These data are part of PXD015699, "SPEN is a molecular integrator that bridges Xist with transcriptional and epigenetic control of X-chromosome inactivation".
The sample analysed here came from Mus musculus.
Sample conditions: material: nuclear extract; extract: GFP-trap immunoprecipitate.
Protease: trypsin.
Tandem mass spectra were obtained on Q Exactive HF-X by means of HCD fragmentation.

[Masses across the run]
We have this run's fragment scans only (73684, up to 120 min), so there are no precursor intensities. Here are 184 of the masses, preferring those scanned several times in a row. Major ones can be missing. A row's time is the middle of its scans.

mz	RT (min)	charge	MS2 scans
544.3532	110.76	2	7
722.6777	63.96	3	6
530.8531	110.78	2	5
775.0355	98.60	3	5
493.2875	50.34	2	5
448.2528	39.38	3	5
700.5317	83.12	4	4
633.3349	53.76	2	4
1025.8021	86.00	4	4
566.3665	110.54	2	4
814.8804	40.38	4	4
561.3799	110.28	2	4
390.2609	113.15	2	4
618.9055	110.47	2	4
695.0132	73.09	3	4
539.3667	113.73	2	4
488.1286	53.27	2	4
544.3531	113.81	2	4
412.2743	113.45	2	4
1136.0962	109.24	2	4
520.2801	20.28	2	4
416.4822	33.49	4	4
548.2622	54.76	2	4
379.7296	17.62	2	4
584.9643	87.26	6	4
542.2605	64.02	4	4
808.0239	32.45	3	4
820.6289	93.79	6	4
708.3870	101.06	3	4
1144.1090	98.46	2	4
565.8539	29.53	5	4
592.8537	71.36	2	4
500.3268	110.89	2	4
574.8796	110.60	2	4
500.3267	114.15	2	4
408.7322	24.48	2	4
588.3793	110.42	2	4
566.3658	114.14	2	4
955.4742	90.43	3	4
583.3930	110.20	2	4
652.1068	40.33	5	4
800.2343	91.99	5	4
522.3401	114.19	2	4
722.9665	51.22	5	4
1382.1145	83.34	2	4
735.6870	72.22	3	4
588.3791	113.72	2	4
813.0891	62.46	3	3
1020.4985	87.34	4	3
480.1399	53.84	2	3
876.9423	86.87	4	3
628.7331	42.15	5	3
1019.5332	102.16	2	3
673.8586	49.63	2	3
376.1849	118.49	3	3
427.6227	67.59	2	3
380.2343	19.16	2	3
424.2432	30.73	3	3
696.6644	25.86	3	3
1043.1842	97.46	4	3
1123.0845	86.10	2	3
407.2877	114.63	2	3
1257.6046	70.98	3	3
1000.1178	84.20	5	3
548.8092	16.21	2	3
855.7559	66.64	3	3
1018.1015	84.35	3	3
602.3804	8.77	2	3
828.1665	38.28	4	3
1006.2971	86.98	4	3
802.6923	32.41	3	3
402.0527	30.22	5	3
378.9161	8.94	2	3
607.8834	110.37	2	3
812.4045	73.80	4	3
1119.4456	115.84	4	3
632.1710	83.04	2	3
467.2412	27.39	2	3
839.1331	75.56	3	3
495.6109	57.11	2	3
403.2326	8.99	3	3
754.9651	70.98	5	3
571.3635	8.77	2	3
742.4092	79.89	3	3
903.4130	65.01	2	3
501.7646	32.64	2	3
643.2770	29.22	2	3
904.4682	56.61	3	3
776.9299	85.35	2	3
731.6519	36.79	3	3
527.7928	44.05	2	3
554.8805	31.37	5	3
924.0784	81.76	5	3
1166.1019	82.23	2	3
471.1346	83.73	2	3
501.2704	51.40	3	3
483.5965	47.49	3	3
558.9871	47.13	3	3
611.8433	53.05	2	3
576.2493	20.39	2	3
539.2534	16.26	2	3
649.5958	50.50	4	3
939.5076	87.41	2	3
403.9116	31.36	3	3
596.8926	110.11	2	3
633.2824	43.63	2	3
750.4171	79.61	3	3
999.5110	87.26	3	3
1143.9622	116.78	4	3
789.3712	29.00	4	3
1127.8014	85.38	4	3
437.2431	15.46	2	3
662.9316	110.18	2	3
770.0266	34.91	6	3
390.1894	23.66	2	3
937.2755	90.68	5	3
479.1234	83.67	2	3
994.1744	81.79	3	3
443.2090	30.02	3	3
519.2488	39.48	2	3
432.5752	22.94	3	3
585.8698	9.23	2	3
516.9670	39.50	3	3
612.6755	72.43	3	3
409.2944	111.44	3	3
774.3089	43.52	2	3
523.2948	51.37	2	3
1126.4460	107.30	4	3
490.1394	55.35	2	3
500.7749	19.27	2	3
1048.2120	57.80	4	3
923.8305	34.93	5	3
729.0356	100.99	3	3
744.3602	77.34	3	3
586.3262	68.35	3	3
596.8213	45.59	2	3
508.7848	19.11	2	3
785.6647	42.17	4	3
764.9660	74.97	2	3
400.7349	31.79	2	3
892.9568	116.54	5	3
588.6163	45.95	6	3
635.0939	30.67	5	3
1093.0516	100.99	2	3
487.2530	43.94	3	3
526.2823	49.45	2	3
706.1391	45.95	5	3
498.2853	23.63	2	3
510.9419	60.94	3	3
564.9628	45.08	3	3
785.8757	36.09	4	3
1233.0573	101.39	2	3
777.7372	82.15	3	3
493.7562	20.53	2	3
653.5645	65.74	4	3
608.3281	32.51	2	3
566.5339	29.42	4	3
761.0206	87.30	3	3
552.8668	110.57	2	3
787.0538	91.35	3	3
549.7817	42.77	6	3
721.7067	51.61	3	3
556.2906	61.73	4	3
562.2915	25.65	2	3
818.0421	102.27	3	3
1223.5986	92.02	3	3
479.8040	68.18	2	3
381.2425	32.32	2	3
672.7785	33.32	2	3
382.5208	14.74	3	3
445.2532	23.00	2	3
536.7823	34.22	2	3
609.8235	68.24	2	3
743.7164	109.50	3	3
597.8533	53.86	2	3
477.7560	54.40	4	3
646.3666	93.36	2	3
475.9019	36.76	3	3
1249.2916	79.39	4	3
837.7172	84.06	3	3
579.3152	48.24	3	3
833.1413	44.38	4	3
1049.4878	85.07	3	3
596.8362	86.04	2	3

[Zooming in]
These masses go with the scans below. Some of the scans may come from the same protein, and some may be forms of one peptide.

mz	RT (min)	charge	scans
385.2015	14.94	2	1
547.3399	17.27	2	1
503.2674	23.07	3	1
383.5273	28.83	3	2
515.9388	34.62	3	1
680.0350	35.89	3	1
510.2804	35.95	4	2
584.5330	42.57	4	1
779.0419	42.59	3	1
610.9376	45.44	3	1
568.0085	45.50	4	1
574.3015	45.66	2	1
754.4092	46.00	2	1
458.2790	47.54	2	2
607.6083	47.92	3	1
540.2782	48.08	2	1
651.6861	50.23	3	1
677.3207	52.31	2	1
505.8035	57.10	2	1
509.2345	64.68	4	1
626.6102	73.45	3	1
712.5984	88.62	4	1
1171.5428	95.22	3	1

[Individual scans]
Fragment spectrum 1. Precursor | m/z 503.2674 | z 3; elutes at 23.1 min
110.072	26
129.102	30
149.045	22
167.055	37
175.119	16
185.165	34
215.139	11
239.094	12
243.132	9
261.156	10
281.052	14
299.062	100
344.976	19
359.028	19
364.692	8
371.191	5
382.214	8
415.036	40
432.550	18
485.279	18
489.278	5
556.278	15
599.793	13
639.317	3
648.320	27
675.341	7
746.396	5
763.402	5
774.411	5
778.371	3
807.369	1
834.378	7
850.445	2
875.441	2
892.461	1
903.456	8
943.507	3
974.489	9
Fragment matches:
- y1 +R, 175.119
- y4 +KEG, 489.278
- y6 +GE, 675.341
- y7 +V, 774.411
- y8 +E, 903.456
- y9 +A, 974.489
- y10++ +H, 556.278
- y11++ +S, 599.793
- y12++ +P, 648.320
- y12+++, 432.550
- y12-H2O++, 639.317
- a2, 185.165
- imm. H, 110.072
Putative peptide: VLPSHAEVGEKEGR
Reliability: 99%

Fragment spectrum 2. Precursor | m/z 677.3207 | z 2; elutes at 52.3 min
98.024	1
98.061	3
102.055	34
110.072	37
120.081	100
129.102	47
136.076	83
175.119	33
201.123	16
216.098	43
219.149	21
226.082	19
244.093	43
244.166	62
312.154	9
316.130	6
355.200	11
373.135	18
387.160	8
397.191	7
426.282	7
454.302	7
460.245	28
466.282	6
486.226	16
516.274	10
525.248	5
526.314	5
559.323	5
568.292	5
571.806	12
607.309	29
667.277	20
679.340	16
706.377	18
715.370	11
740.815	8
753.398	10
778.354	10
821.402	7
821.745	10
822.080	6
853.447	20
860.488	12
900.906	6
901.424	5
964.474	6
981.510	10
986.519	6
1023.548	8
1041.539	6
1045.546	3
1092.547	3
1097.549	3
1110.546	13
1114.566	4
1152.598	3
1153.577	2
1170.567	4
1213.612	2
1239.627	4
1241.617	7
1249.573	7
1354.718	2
Fragment matches:
- y2 +PK, 244.166
- y5 +FSE, 607.309
- y6 +V, 706.377
- y7 +F, 853.447
- y8 +Q, 981.510
- y9 +E, 1110.546
- b2 +NE, 244.093
- b3 +E, 373.135
- y1-H2O, 129.102
- y3-H2O, 355.200
- y8-NH3, 964.474
- b2-H2O, 226.082
- a2, 216.098
- imm. E, 102.055
- imm. F, 120.081
Putative peptide: NEEQFVFSEPK
Reliability: 99%

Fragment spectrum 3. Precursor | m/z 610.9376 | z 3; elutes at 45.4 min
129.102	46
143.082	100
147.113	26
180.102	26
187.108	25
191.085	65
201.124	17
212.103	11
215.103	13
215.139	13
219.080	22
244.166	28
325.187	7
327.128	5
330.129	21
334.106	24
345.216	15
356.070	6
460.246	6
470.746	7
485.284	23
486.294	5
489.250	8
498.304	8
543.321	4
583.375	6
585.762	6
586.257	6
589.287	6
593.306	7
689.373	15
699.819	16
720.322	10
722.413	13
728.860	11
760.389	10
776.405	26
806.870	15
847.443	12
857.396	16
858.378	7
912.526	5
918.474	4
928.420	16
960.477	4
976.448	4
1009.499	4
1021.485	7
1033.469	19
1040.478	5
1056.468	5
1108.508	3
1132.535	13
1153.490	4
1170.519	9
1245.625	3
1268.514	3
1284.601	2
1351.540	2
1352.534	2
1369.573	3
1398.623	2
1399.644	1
Fragment matches:
- y1 +K, 147.113
- y2 +P, 244.166
- y3 +T, 345.216
- y4 +D, 460.246
- y5 +E, 589.287
- y6 +M, 720.322
- y7 +H, 857.396
- y8 +A, 928.420
- y9 +Q, 1056.468
- y10 +N, 1170.519
- y10++, 585.762
- y12 +DL, 1398.623
- y12++, 699.819
- y14++ +DV, 806.870
- b2 +SM, 219.080
- b3 +D, 334.106
- y1-H2O, 129.102
- y10-NH3, 1153.490
- a2, 191.085
- DVD internal, 330.129
Putative peptide: SMDVDLNQAHMEDTPK
Reliability: 99%

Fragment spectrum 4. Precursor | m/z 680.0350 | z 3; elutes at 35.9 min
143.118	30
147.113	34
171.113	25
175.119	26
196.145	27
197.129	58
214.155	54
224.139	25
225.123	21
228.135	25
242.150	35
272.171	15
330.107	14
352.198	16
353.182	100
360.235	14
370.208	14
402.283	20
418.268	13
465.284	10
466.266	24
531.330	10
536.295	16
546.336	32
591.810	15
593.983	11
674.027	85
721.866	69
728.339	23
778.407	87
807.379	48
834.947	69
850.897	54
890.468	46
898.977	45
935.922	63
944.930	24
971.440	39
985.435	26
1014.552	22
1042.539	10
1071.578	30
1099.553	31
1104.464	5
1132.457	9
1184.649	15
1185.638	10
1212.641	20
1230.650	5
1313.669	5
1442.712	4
Fragment matches:
- y1 +K, 147.113
- y3 +VR, 402.283
- y4 +E, 531.330
- y8, 1014.552
- y9 +G, 1071.578
- y9++, 536.295
- y11 +NQ, 1313.669
- y12 +E, 1442.712
- y12++, 721.866
- y13++ +L, 778.407
- y14++ +L, 834.947
- y15++ +Q, 898.977
- b2 +QL, 242.150
- b3 +Q, 370.208
- y10-NH3++, 591.810
- y15-NH3++, 890.468
- b2-H2O, 224.139
- b2-NH3, 225.123
- b3-H2O, 352.198
- b3-NH3, 353.182
- b4-H2O, 465.284
- b4-NH3, 466.266
- a2, 214.155
- p-H2O+++, 674.027
Putative peptide: QLQLLENQGPEKEEVRK
Reliability: 99%

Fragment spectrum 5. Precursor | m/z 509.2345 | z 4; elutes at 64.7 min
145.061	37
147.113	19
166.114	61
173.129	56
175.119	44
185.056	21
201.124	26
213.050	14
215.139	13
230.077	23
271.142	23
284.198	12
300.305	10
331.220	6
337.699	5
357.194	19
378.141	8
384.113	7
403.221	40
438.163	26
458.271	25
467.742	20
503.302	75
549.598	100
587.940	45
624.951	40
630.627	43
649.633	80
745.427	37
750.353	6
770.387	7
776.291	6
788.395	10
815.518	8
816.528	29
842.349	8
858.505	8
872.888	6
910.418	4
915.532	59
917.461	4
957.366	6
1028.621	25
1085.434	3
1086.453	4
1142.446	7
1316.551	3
Fragment matches:
- y1 +R, 175.119
- y2 +R, 331.220
- y2++, 166.114
- y5++ +LTE, 337.699
- y6++ +M, 403.221
- y7++ +E, 467.742
- y12+++, 549.598
- y13+++ +D, 587.940
- y14+++ +Q, 630.627
- y15+++ +G, 649.633
- b2 +SG, 145.061
- y13-NH3++, 872.888
- LT internal, 215.139
Putative peptide: SGQDMRDFYEMLTERR
Reliability: 99%
Likely also present: DNNGVIGLLEPMKK [z=3] - y1 147.113, b2 230.077, y4 503.302, y6 745.427, y8 915.532, y9 1028.621

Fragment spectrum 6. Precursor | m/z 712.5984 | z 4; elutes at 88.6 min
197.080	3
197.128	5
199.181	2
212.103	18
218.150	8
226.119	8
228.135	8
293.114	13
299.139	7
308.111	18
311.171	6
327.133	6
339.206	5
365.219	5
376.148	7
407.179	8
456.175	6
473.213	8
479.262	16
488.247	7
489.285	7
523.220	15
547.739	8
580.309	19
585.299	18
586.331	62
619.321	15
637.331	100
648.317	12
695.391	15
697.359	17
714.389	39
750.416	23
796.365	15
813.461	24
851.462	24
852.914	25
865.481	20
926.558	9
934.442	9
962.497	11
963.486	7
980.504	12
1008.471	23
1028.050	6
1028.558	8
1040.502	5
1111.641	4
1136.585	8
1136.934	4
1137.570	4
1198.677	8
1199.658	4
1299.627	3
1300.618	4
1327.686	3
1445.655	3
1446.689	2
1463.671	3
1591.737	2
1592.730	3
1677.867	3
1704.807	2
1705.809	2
Fragment matches:
- y2 +AK, 218.150
- y3 +F, 365.219
- y5 +GG, 479.262
- y6 +T, 580.309
- y7 +G, 637.331
- y8 +I, 750.416
- y9 +T, 851.462
- y10 +E, 980.504
- b5++, 327.133
- b8 +ELL, 1008.471
- b10 +KY, 1299.627
- b12 +YE, 1591.737
- b12++, 796.365
- b13 +L, 1704.807
- b13++, 852.914
- b14++ +Y, 934.442
- y7-H2O, 619.321
- y10-H2O, 962.497
- y10-NH3, 963.486
- b11-NH3, 1445.655
- YE internal, 293.114
- YYE internal, 456.175
- b12 iso1, 1592.730
- b13 iso1, 1705.809
Putative peptide: MKDYDELLKYYELYETIGTGGFAK
Reliability: 99%

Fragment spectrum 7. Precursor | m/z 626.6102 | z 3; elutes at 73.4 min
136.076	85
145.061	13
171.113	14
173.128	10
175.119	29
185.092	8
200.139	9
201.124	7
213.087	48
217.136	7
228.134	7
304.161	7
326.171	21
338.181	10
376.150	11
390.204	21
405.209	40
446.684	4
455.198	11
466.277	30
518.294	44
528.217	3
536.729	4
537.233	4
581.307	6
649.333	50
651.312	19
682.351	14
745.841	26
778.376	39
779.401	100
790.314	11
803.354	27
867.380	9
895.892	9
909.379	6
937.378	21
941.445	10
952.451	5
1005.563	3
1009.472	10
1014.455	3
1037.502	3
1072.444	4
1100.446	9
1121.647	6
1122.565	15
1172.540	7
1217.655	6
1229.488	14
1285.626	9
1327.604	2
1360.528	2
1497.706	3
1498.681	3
Fragment matches:
- y1 +R, 175.119
- y2 +E, 304.161
- y3 +T, 405.209
- y4 +L, 518.294
- y5 +M, 649.333
- y6 +E, 778.376
- y7 +Y, 941.445
- y11++, 745.841
- y12++ +D, 803.354
- y13++ +Q, 867.380
- y14++ +G, 895.892
- b2 +SG, 145.061
- b7, 790.314
- b8 +F, 937.378
- b9 +Y, 1100.446
- b10 +E, 1229.488
- b11 +M, 1360.528
- a9, 1072.444
- imm. Y, 136.076
Putative peptide: SGQDMRDFYEMLTER
Reliability: 99%
Likely also present: LGTDPTHVMGLYPDLLPTDYRK [z=4] - b2 171.113, y3 466.277, y4 581.307, y5 682.351, y6 779.401, b9 952.451, b10 1009.472, b11 1122.565, y10 1217.655, b12 1285.626, b14 1497.706

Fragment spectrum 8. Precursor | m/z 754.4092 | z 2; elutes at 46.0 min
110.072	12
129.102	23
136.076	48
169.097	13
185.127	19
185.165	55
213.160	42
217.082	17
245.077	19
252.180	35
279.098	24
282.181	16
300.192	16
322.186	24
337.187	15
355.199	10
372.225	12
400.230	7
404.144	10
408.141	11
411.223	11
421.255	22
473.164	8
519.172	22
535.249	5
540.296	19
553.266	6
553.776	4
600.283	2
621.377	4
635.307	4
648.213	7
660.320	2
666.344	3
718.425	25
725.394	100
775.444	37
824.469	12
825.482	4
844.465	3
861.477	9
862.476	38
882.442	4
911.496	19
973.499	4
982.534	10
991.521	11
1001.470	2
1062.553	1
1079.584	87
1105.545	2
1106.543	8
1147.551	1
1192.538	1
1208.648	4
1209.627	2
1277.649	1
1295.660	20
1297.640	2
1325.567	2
Fragment matches:
- y3 +QPR, 400.230
- y6 +PVE, 725.394
- y7 +V, 824.469
- y8 +S, 911.496
- y9 +A, 982.534
- y10 +P, 1079.584
- y10++, 540.296
- y12 +SE, 1295.660
- b2 +LV, 213.160
- b3 +S, 300.192
- y10-NH3, 1062.553
- y12-H2O, 1277.649
- b3-H2O, 282.181
- b4-H2O, 411.223
- b7-H2O, 666.344
- a2, 185.165
- PA internal, 169.097
- SE internal, 217.082
- PASV internal, 355.199
Putative peptide: LVSEPASVPVEQPR
Reliability: 99%

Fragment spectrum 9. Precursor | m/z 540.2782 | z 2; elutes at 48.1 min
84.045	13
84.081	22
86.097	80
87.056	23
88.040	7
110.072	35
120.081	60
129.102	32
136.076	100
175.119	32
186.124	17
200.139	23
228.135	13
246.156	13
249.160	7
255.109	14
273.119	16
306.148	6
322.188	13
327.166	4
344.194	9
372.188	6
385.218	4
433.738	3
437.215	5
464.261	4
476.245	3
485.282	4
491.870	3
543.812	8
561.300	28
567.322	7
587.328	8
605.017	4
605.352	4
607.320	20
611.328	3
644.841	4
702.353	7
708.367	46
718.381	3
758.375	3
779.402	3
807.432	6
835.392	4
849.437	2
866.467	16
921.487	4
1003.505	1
Fragment matches:
- y1 +R, 175.119
- y5, 561.300
- y6 +F, 708.367
- y7 +V, 807.432
- y8 +N, 921.487
- b3 +GTN, 273.119
- b4 +V, 372.188
- b3-H2O, 255.109
- a4, 344.194
- imm. E-H2O, 84.045
- imm. L/I, 86.097
- imm. N, 87.056
- imm. F, 120.081
Putative peptide: GTNVFGSLER
Reliability: 99%

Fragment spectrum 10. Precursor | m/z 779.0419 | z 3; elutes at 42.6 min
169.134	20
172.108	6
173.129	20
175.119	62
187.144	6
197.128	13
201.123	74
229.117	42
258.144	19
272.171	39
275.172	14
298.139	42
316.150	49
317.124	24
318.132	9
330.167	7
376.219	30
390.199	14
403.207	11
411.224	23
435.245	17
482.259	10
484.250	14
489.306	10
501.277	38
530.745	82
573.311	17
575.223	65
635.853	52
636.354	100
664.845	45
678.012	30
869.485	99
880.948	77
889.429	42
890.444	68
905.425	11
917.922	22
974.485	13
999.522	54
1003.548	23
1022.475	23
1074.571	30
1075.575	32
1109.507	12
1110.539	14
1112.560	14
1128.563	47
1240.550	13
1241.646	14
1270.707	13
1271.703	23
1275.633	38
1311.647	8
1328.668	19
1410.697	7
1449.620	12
Fragment matches:
- y1 +R, 175.119
- y5, 501.277
- y9, 869.485
- y9++, 435.245
- y11 +NE, 1112.560
- y12 +Y, 1275.633
- y16++, 880.948
- y18+++ +RD, 678.012
- b5, 575.223
- b9++, 530.745
- b16++, 917.922
- y5-NH3, 484.250
Putative peptide: MGDRDLRTDYNEPGTIPSAAR
Reliability: 90%
Likely also present: DLSLENGTHTLTQK [z=2] - b2 229.117, y2 275.172, b3 316.150, y3 376.219, y4 489.306, y9 999.522, y10 1128.563, y11 1241.646

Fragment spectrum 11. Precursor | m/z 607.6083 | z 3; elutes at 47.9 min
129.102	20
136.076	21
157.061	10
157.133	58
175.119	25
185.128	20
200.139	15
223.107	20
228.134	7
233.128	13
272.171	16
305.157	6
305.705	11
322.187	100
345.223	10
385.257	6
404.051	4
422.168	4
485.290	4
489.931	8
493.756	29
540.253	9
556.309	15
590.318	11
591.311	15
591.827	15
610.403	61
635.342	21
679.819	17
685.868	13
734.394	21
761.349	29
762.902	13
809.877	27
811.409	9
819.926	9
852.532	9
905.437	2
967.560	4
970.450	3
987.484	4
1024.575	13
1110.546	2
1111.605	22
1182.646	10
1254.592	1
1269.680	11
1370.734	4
Fragment matches:
- y1 +R, 175.119
- y7++, 493.756
- y10++ +EQD, 679.819
- y11++ +Y, 761.349
- y12++ +P, 809.877
- y12+++, 540.253
- imm. Y, 136.076
Putative peptide: SDPYEQDIREYSYR
Reliability: 90%
Likely also present: AINGPTSASGDEIPKLPR [z=3] - b2 185.128, y2 272.171, y3 385.257, y5 610.403, y7 852.532, y8 967.560, y9 1024.575, y10 1111.605, y11 1182.646, y12 1269.680, y13 1370.734

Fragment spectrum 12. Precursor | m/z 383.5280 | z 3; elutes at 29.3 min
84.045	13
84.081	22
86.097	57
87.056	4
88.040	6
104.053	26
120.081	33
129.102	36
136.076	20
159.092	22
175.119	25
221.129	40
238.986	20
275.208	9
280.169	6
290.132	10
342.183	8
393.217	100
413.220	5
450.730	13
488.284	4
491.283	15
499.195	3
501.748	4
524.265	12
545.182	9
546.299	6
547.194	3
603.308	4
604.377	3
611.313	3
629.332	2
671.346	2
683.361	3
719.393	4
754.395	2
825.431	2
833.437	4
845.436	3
Fragment matches:
- y1 +R, 175.119
- y4++ +RVE, 280.169
- y6++ +PE, 393.217
- y7++ +D, 450.730
- y8++ +F, 524.265
- y5-NH3, 671.346
- a2, 221.129
- PERVE internal, 611.313
- imm. E-H2O, 84.045
- imm. D, 88.040
- imm. F, 120.081
Putative peptide: TFDPERVER
Reliability: 90%
Likely also present: VLIAAHGNSLR [z=3] - y5 546.299, y6 683.361, y7 754.395, y8 825.431

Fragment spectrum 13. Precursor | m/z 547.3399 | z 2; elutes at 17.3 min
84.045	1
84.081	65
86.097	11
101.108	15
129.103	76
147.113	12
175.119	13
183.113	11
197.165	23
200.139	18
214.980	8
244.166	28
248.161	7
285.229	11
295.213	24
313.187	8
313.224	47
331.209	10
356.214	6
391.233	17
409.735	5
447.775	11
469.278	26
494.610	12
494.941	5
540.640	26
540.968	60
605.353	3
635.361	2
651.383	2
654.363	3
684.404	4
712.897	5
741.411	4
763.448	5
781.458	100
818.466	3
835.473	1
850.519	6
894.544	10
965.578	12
Fragment matches:
- y1 +K, 147.113
- y2 +P, 244.166
- y4 +PQ, 469.278
- y6 +SK, 684.404
- y7 +P, 781.458
- y7++, 391.233
- y8 +I, 894.544
- y8++, 447.775
- y9 +A, 965.578
- b2 +KA, 200.139
- b3 +I, 313.224
- b8, 850.519
- y1-H2O, 129.103
- y7-H2O, 763.448
- b2-NH3, 183.113
- b3-H2O, 295.213
- a1, 101.108
- a3, 285.229
- PSK internal, 313.187
- imm. Q-NH3, 84.045
- imm. K-NH3, 84.081
- imm. L/I, 86.097
Putative peptide: KAIPSKPQPK
Reliability: 99%

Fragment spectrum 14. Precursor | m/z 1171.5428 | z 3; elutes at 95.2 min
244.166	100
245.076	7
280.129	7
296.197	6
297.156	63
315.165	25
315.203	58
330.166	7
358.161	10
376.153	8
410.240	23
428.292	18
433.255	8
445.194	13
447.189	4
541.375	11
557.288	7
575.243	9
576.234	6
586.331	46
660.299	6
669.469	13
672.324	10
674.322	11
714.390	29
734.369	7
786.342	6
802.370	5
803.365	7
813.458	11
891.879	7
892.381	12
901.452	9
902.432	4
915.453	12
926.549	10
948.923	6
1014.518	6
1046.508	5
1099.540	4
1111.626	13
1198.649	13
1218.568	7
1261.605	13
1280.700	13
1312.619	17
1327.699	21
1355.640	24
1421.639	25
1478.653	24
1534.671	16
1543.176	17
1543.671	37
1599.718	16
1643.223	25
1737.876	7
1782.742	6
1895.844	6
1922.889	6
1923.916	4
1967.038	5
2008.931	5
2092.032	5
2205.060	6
Fragment matches:
- y2 +PK, 244.166
- y3 +A, 315.203
- y4 +L, 428.292
- y5 +L, 541.375
- y6 +K, 669.469
- y10, 1111.626
- y27++, 1478.653
- y30++ +SLE, 1643.223
- b3 +NLS, 315.165
- b5 +LE, 557.288
- b6 +D, 672.324
- b28++, 1543.176
- b29++ +L, 1599.718
- b3-H2O, 297.156
- b4-H2O, 410.240
- b28-NH3++, 1534.671
- ED internal, 245.076
- SLE internal, 330.166
- LED internal, 358.161
- SLED internal, 445.194
- b28++ iso1, 1543.671
Putative peptide: NLSLEDM(+15.99)STSDDNCVAGLIDYELCE(-18.01)DKLLAPK
Reliability: 20%
Could also be: NLSLEDM(+15.99)STSDDNCVAGLIDYELCED(-18.01)KLLAPK (prob. 15%)
The doubt is over which residue is modified.

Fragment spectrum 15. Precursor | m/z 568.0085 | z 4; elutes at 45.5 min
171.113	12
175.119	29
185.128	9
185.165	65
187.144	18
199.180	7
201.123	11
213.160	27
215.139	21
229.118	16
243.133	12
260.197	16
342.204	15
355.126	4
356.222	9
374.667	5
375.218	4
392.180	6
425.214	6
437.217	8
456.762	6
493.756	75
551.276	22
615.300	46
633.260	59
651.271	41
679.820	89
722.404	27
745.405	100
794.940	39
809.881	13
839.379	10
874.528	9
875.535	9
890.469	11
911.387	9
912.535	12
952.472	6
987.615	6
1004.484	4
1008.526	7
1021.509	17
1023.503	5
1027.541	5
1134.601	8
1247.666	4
Relative to scan 11, this peptide measures about 448.20 Da heavier. The peaks in common include that scan's y1, y7++, y10++ and y12++.
Fragment matches:
- y1 +R, 175.119
- y3 +SY, 425.214
- y6++ +REY, 437.217
- y7++ +I, 493.756
- y9++ +QD, 615.300
- y10++ +E, 679.820
- y12++ +PY, 809.881
- b5, 651.271
- b6++ +P, 374.667
- b7 +Y, 911.387
- b5-H2O, 633.260
- DI-CO internal, 201.123
- DI internal, 229.118
Putative peptide: EYRSDPYEQDIREYSYR
Reliability: 99%
Likely also present: IVEILLMKDRETNK [z=3] - b2 213.160, b3 342.204, y7 890.469, y8 1021.509, y9 1134.601

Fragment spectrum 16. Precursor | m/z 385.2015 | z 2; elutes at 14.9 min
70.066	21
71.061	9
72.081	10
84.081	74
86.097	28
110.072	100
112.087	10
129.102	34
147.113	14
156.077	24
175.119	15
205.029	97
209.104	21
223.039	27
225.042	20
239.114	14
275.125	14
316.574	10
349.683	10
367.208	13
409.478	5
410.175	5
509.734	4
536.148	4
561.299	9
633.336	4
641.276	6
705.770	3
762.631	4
Fragment matches:
- y1 +K, 147.113
- y5, 561.299
- y6++ +H, 349.683
- b2 +AH, 209.104
- b4 +NS, 410.175
- y1-H2O, 129.102
- imm. V, 72.081
- imm. K-NH3, 84.081
- imm. H, 110.072
Putative peptide: AHNSVNK
Reliability: 75%

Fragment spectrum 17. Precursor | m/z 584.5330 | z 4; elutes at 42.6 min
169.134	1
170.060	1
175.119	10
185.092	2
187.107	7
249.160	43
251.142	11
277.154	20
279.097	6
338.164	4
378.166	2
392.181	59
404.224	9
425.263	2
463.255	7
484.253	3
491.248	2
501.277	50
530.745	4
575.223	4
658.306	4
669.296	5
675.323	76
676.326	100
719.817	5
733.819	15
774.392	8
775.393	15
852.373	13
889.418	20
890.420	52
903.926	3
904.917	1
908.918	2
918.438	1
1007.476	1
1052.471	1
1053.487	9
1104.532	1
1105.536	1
Same neutral mass as scan 10, in a different charge state and at about the same time. The peaks in common include that scan's b5, b9++, y1 and y5.
Fragment matches:
- y1 +R, 175.119
- y4 +SAA, 404.224
- y5 +P, 501.277
- y5++, 251.142
- b5, 575.223
- b9++, 530.745
- b11++ +YN, 669.296
- b12++ +E, 733.819
- y5-NH3, 484.253
- y10-NH3++, 491.248
- b15-H2O++, 852.373
- b16-H2O++, 908.918
Putative peptide: MGDRDLRTDYNEPGTIPSAAR
Reliability: 90%
Likely also present: LYDVPANSMR [z=2] - b2 277.154, b3 392.181, y6 675.323, y7 774.392, y8 889.418

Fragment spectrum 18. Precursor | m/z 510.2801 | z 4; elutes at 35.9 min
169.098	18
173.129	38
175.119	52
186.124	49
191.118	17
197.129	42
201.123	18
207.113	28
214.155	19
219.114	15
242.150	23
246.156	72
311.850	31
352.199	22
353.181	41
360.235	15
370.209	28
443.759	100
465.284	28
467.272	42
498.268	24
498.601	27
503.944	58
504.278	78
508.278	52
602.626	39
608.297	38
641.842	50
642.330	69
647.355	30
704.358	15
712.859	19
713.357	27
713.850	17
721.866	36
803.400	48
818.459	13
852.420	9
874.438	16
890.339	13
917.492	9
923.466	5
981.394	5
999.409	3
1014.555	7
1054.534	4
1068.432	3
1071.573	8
Same neutral mass as scan 4, in a different charge state and at about the same time. Shared peaks include that scan's b2, b3, y8, y9 and y12++.
Fragment matches:
- y7, 917.492
- y8 +P, 1014.555
- y9 +G, 1071.573
- y12++ +ENQ, 721.866
- b2 +QL, 242.150
- b3 +Q, 370.209
- y12-H2O++, 712.859
- y12-NH3++, 713.357
- b3-H2O, 352.199
- b3-NH3, 353.181
- b4-H2O, 465.284
- a2, 214.155
Putative peptide: QLQLLENQGPEKEEVRK
Reliability: 90%

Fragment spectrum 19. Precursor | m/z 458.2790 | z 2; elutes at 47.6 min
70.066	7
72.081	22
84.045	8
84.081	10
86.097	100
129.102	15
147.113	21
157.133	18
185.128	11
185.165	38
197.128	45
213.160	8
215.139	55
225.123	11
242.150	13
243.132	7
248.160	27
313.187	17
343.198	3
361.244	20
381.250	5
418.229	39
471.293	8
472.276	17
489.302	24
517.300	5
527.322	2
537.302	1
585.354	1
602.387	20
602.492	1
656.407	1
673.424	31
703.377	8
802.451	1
Fragment matches:
- y1 +K, 147.113
- y2 +T, 248.160
- y3 +I, 361.244
- y4 +Q, 489.302
- y5 +L, 602.387
- y6 +A, 673.424
- b2 +EL, 243.132
- y1-H2O, 129.102
- y4-H2O, 471.293
- y4-NH3, 472.276
- y5-NH3, 585.354
- b2-H2O, 225.123
- b5-H2O, 537.302
- a2, 215.139
- LA-CO internal, 157.133
- LA internal, 185.128
- LQ internal, 242.150
- ALQ internal, 313.187
- QIT internal, 343.198
- imm. E-H2O, 84.045
- imm. K-NH3, 84.081
- imm. L/I, 86.097
Putative peptide: ELALQITK
Reliability: 99%

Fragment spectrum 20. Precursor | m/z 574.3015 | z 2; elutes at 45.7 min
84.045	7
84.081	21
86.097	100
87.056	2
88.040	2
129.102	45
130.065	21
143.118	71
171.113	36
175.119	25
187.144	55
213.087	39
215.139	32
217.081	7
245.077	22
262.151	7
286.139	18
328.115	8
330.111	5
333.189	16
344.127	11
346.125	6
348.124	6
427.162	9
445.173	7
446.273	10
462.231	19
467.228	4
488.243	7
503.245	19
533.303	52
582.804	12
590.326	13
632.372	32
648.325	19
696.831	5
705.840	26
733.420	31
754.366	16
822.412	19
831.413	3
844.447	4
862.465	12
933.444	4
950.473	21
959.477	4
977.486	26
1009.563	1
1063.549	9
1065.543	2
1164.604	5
Fragment matches:
- y1 +R, 175.119
- y2 +S, 262.151
- y3 +A, 333.189
- y4 +I, 446.273
- y5 +S, 533.303
- y6 +V, 632.372
- y7 +T, 733.420
- y8 +E, 862.465
- y9 +D, 977.486
- b2 +GL, 171.113
- b3 +D, 286.139
- y8-H2O, 844.447
- y9-H2O, 959.477
- a2, 143.118
- DE-CO internal, 217.081
- DE internal, 245.077
- DET-H2O internal, 328.115
- DET internal, 346.125
- imm. E-H2O, 84.045
- imm. L/I, 86.097
- imm. D, 88.040
Putative peptide: GLDETVSIASR
Reliability: 99%
Likely also present: ITPDMTLQTMKGTER [z=3] - b2 215.139, y4 462.231, y5 590.326, y7 822.412, y8 950.473, y9 1063.549, y10 1164.604

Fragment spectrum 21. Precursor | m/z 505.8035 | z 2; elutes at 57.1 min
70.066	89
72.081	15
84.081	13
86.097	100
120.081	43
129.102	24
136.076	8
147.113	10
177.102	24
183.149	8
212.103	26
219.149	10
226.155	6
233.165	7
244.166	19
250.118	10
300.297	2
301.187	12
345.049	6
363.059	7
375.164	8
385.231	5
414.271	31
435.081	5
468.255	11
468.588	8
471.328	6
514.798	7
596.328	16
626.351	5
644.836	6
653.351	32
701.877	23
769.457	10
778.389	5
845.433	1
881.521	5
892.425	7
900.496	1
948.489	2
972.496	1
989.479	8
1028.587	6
Fragment matches:
- y1 +K, 147.113
- y3 +PG, 301.187
- b2 +KP, 226.155
- y1-H2O, 129.102
- imm. P, 70.066
- imm. K-NH3, 84.081
- imm. L/I, 86.097
Putative peptide: KPLENKPGK
Reliability: 80%
Likely also present: LPNYFVRPDLGPK [z=3] - y2 244.166, y4 414.271, y6 626.351, y8 881.521, y9 1028.587

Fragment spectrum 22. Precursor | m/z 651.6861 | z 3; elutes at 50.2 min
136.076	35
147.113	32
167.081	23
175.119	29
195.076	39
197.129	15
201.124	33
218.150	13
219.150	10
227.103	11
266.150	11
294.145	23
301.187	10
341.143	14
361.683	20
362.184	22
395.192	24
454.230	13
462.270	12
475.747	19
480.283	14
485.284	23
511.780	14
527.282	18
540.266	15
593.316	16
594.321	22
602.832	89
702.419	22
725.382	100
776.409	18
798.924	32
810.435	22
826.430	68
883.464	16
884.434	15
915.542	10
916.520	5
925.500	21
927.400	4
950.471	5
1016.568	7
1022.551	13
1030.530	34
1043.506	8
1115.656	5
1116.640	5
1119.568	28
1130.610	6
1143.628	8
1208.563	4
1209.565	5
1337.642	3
Fragment matches:
- y1 +K, 147.113
- y7, 883.464
- y8 +F, 1030.530
- y9 +L, 1143.628
- y13++, 798.924
- b7, 810.435
- b8++ +L, 462.270
- b10++ +FD, 593.316
- b9-NH3++, 527.282
- a2, 201.124
- PEN internal, 341.143
- PENL internal, 454.230
Putative peptide: DLKPENLLFDENHKLK
Reliability: 90%

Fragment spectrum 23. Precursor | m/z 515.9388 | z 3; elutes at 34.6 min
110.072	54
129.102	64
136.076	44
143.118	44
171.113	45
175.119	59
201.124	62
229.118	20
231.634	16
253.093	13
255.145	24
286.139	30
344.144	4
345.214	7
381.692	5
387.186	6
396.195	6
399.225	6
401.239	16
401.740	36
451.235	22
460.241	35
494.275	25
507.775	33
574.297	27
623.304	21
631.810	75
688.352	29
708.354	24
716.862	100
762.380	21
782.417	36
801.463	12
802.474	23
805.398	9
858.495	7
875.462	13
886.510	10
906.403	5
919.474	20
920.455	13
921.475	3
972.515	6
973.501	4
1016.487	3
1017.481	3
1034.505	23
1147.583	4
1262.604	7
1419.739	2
Fragment matches:
- y6, 782.417
- y7 +H, 919.474
- y7++, 460.241
- y8 +D, 1034.505
- y9 +I, 1147.583
- y9++, 574.297
- y10 +D, 1262.604
- y10++, 631.810
- y11++ +I, 688.352
- y12++ +G, 716.862
- b2 +LG, 171.113
- b4 +ID, 399.225
- y1-H2O, 129.102
- y7-H2O++, 451.235
- y8-H2O, 1016.487
- y8-NH3, 1017.481
- y12-NH3++, 708.354
- a2, 143.118
- ID-CO internal, 201.124
- ID internal, 229.118
- DH internal, 253.093
- GID internal, 286.139
- DID internal, 344.144
- imm. H, 110.072
- imm. Y, 136.076
Putative peptide: LGIDIDHTQSYRK
Reliability: 99%

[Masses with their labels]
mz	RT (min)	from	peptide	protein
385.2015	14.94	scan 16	AHNSVNK (uncertain)	Spen, if the peptide is right
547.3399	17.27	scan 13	KAIPSKPQPK	Spen
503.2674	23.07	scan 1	VLPSHAEVGEKEGR	Spen
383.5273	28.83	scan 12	TFDPERVER	Spen
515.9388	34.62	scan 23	LGIDIDHTQSYRK	Spen
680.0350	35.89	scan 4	QLQLLENQGPEKEEVRK	Spen
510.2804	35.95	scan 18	QLQLLENQGPEKEEVRK	Spen
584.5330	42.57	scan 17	MGDRDLRTDYNEPGTIPSAAR	Spen
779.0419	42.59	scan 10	MGDRDLRTDYNEPGTIPSAAR	Spen
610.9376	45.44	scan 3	SMDVDLNQAHMEDTPK	Melk
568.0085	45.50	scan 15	EYRSDPYEQDIREYSYR	Spen
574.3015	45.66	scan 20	GLDETVSIASR	Spen
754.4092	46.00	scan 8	LVSEPASVPVEQPR	a variant or close relative of Spen
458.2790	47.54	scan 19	ELALQITK	Ddx46
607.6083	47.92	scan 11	SDPYEQDIREYSYR	Spen
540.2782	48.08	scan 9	GTNVFGSLER	Melk
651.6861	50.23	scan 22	DLKPENLLFDENHKLK	Melk
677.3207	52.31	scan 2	NEEQFVFSEPK	Melk
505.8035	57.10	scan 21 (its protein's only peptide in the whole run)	KPLENKPGK (uncertain)	Pde4dip, if the peptide is right (rests on one peptide)
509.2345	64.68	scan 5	SGQDMRDFYEMLTERR	Spen
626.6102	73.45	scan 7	SGQDMRDFYEMLTER	Spen
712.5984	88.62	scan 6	MKDYDELLKYYELYETIGTGGFAK	Melk
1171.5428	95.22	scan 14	NLSLEDM(+15.99)STSDDNCVAGLIDYELCE(-18.01)DKLLAPK (only a guess)	Melk, if the peptide is right

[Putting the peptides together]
- Scans 1, 4, 5, 7, 8, 10, 11, 12, 13, 15, 17, 18, 20 and 23: 12 peptides of Msx2-interacting protein (Spen, Q62504) or of its close relatives. Scan 16 may belong here too.
- Scans 2, 3, 6, 9 and 22: 5 peptides of Maternal embryonic leucine zipper kinase (Melk, Q61846). These scans cover residues 1-24, 132-147, 427-437, 497-512 and 515-524 of its 643 residues. Scan 14 may belong here too.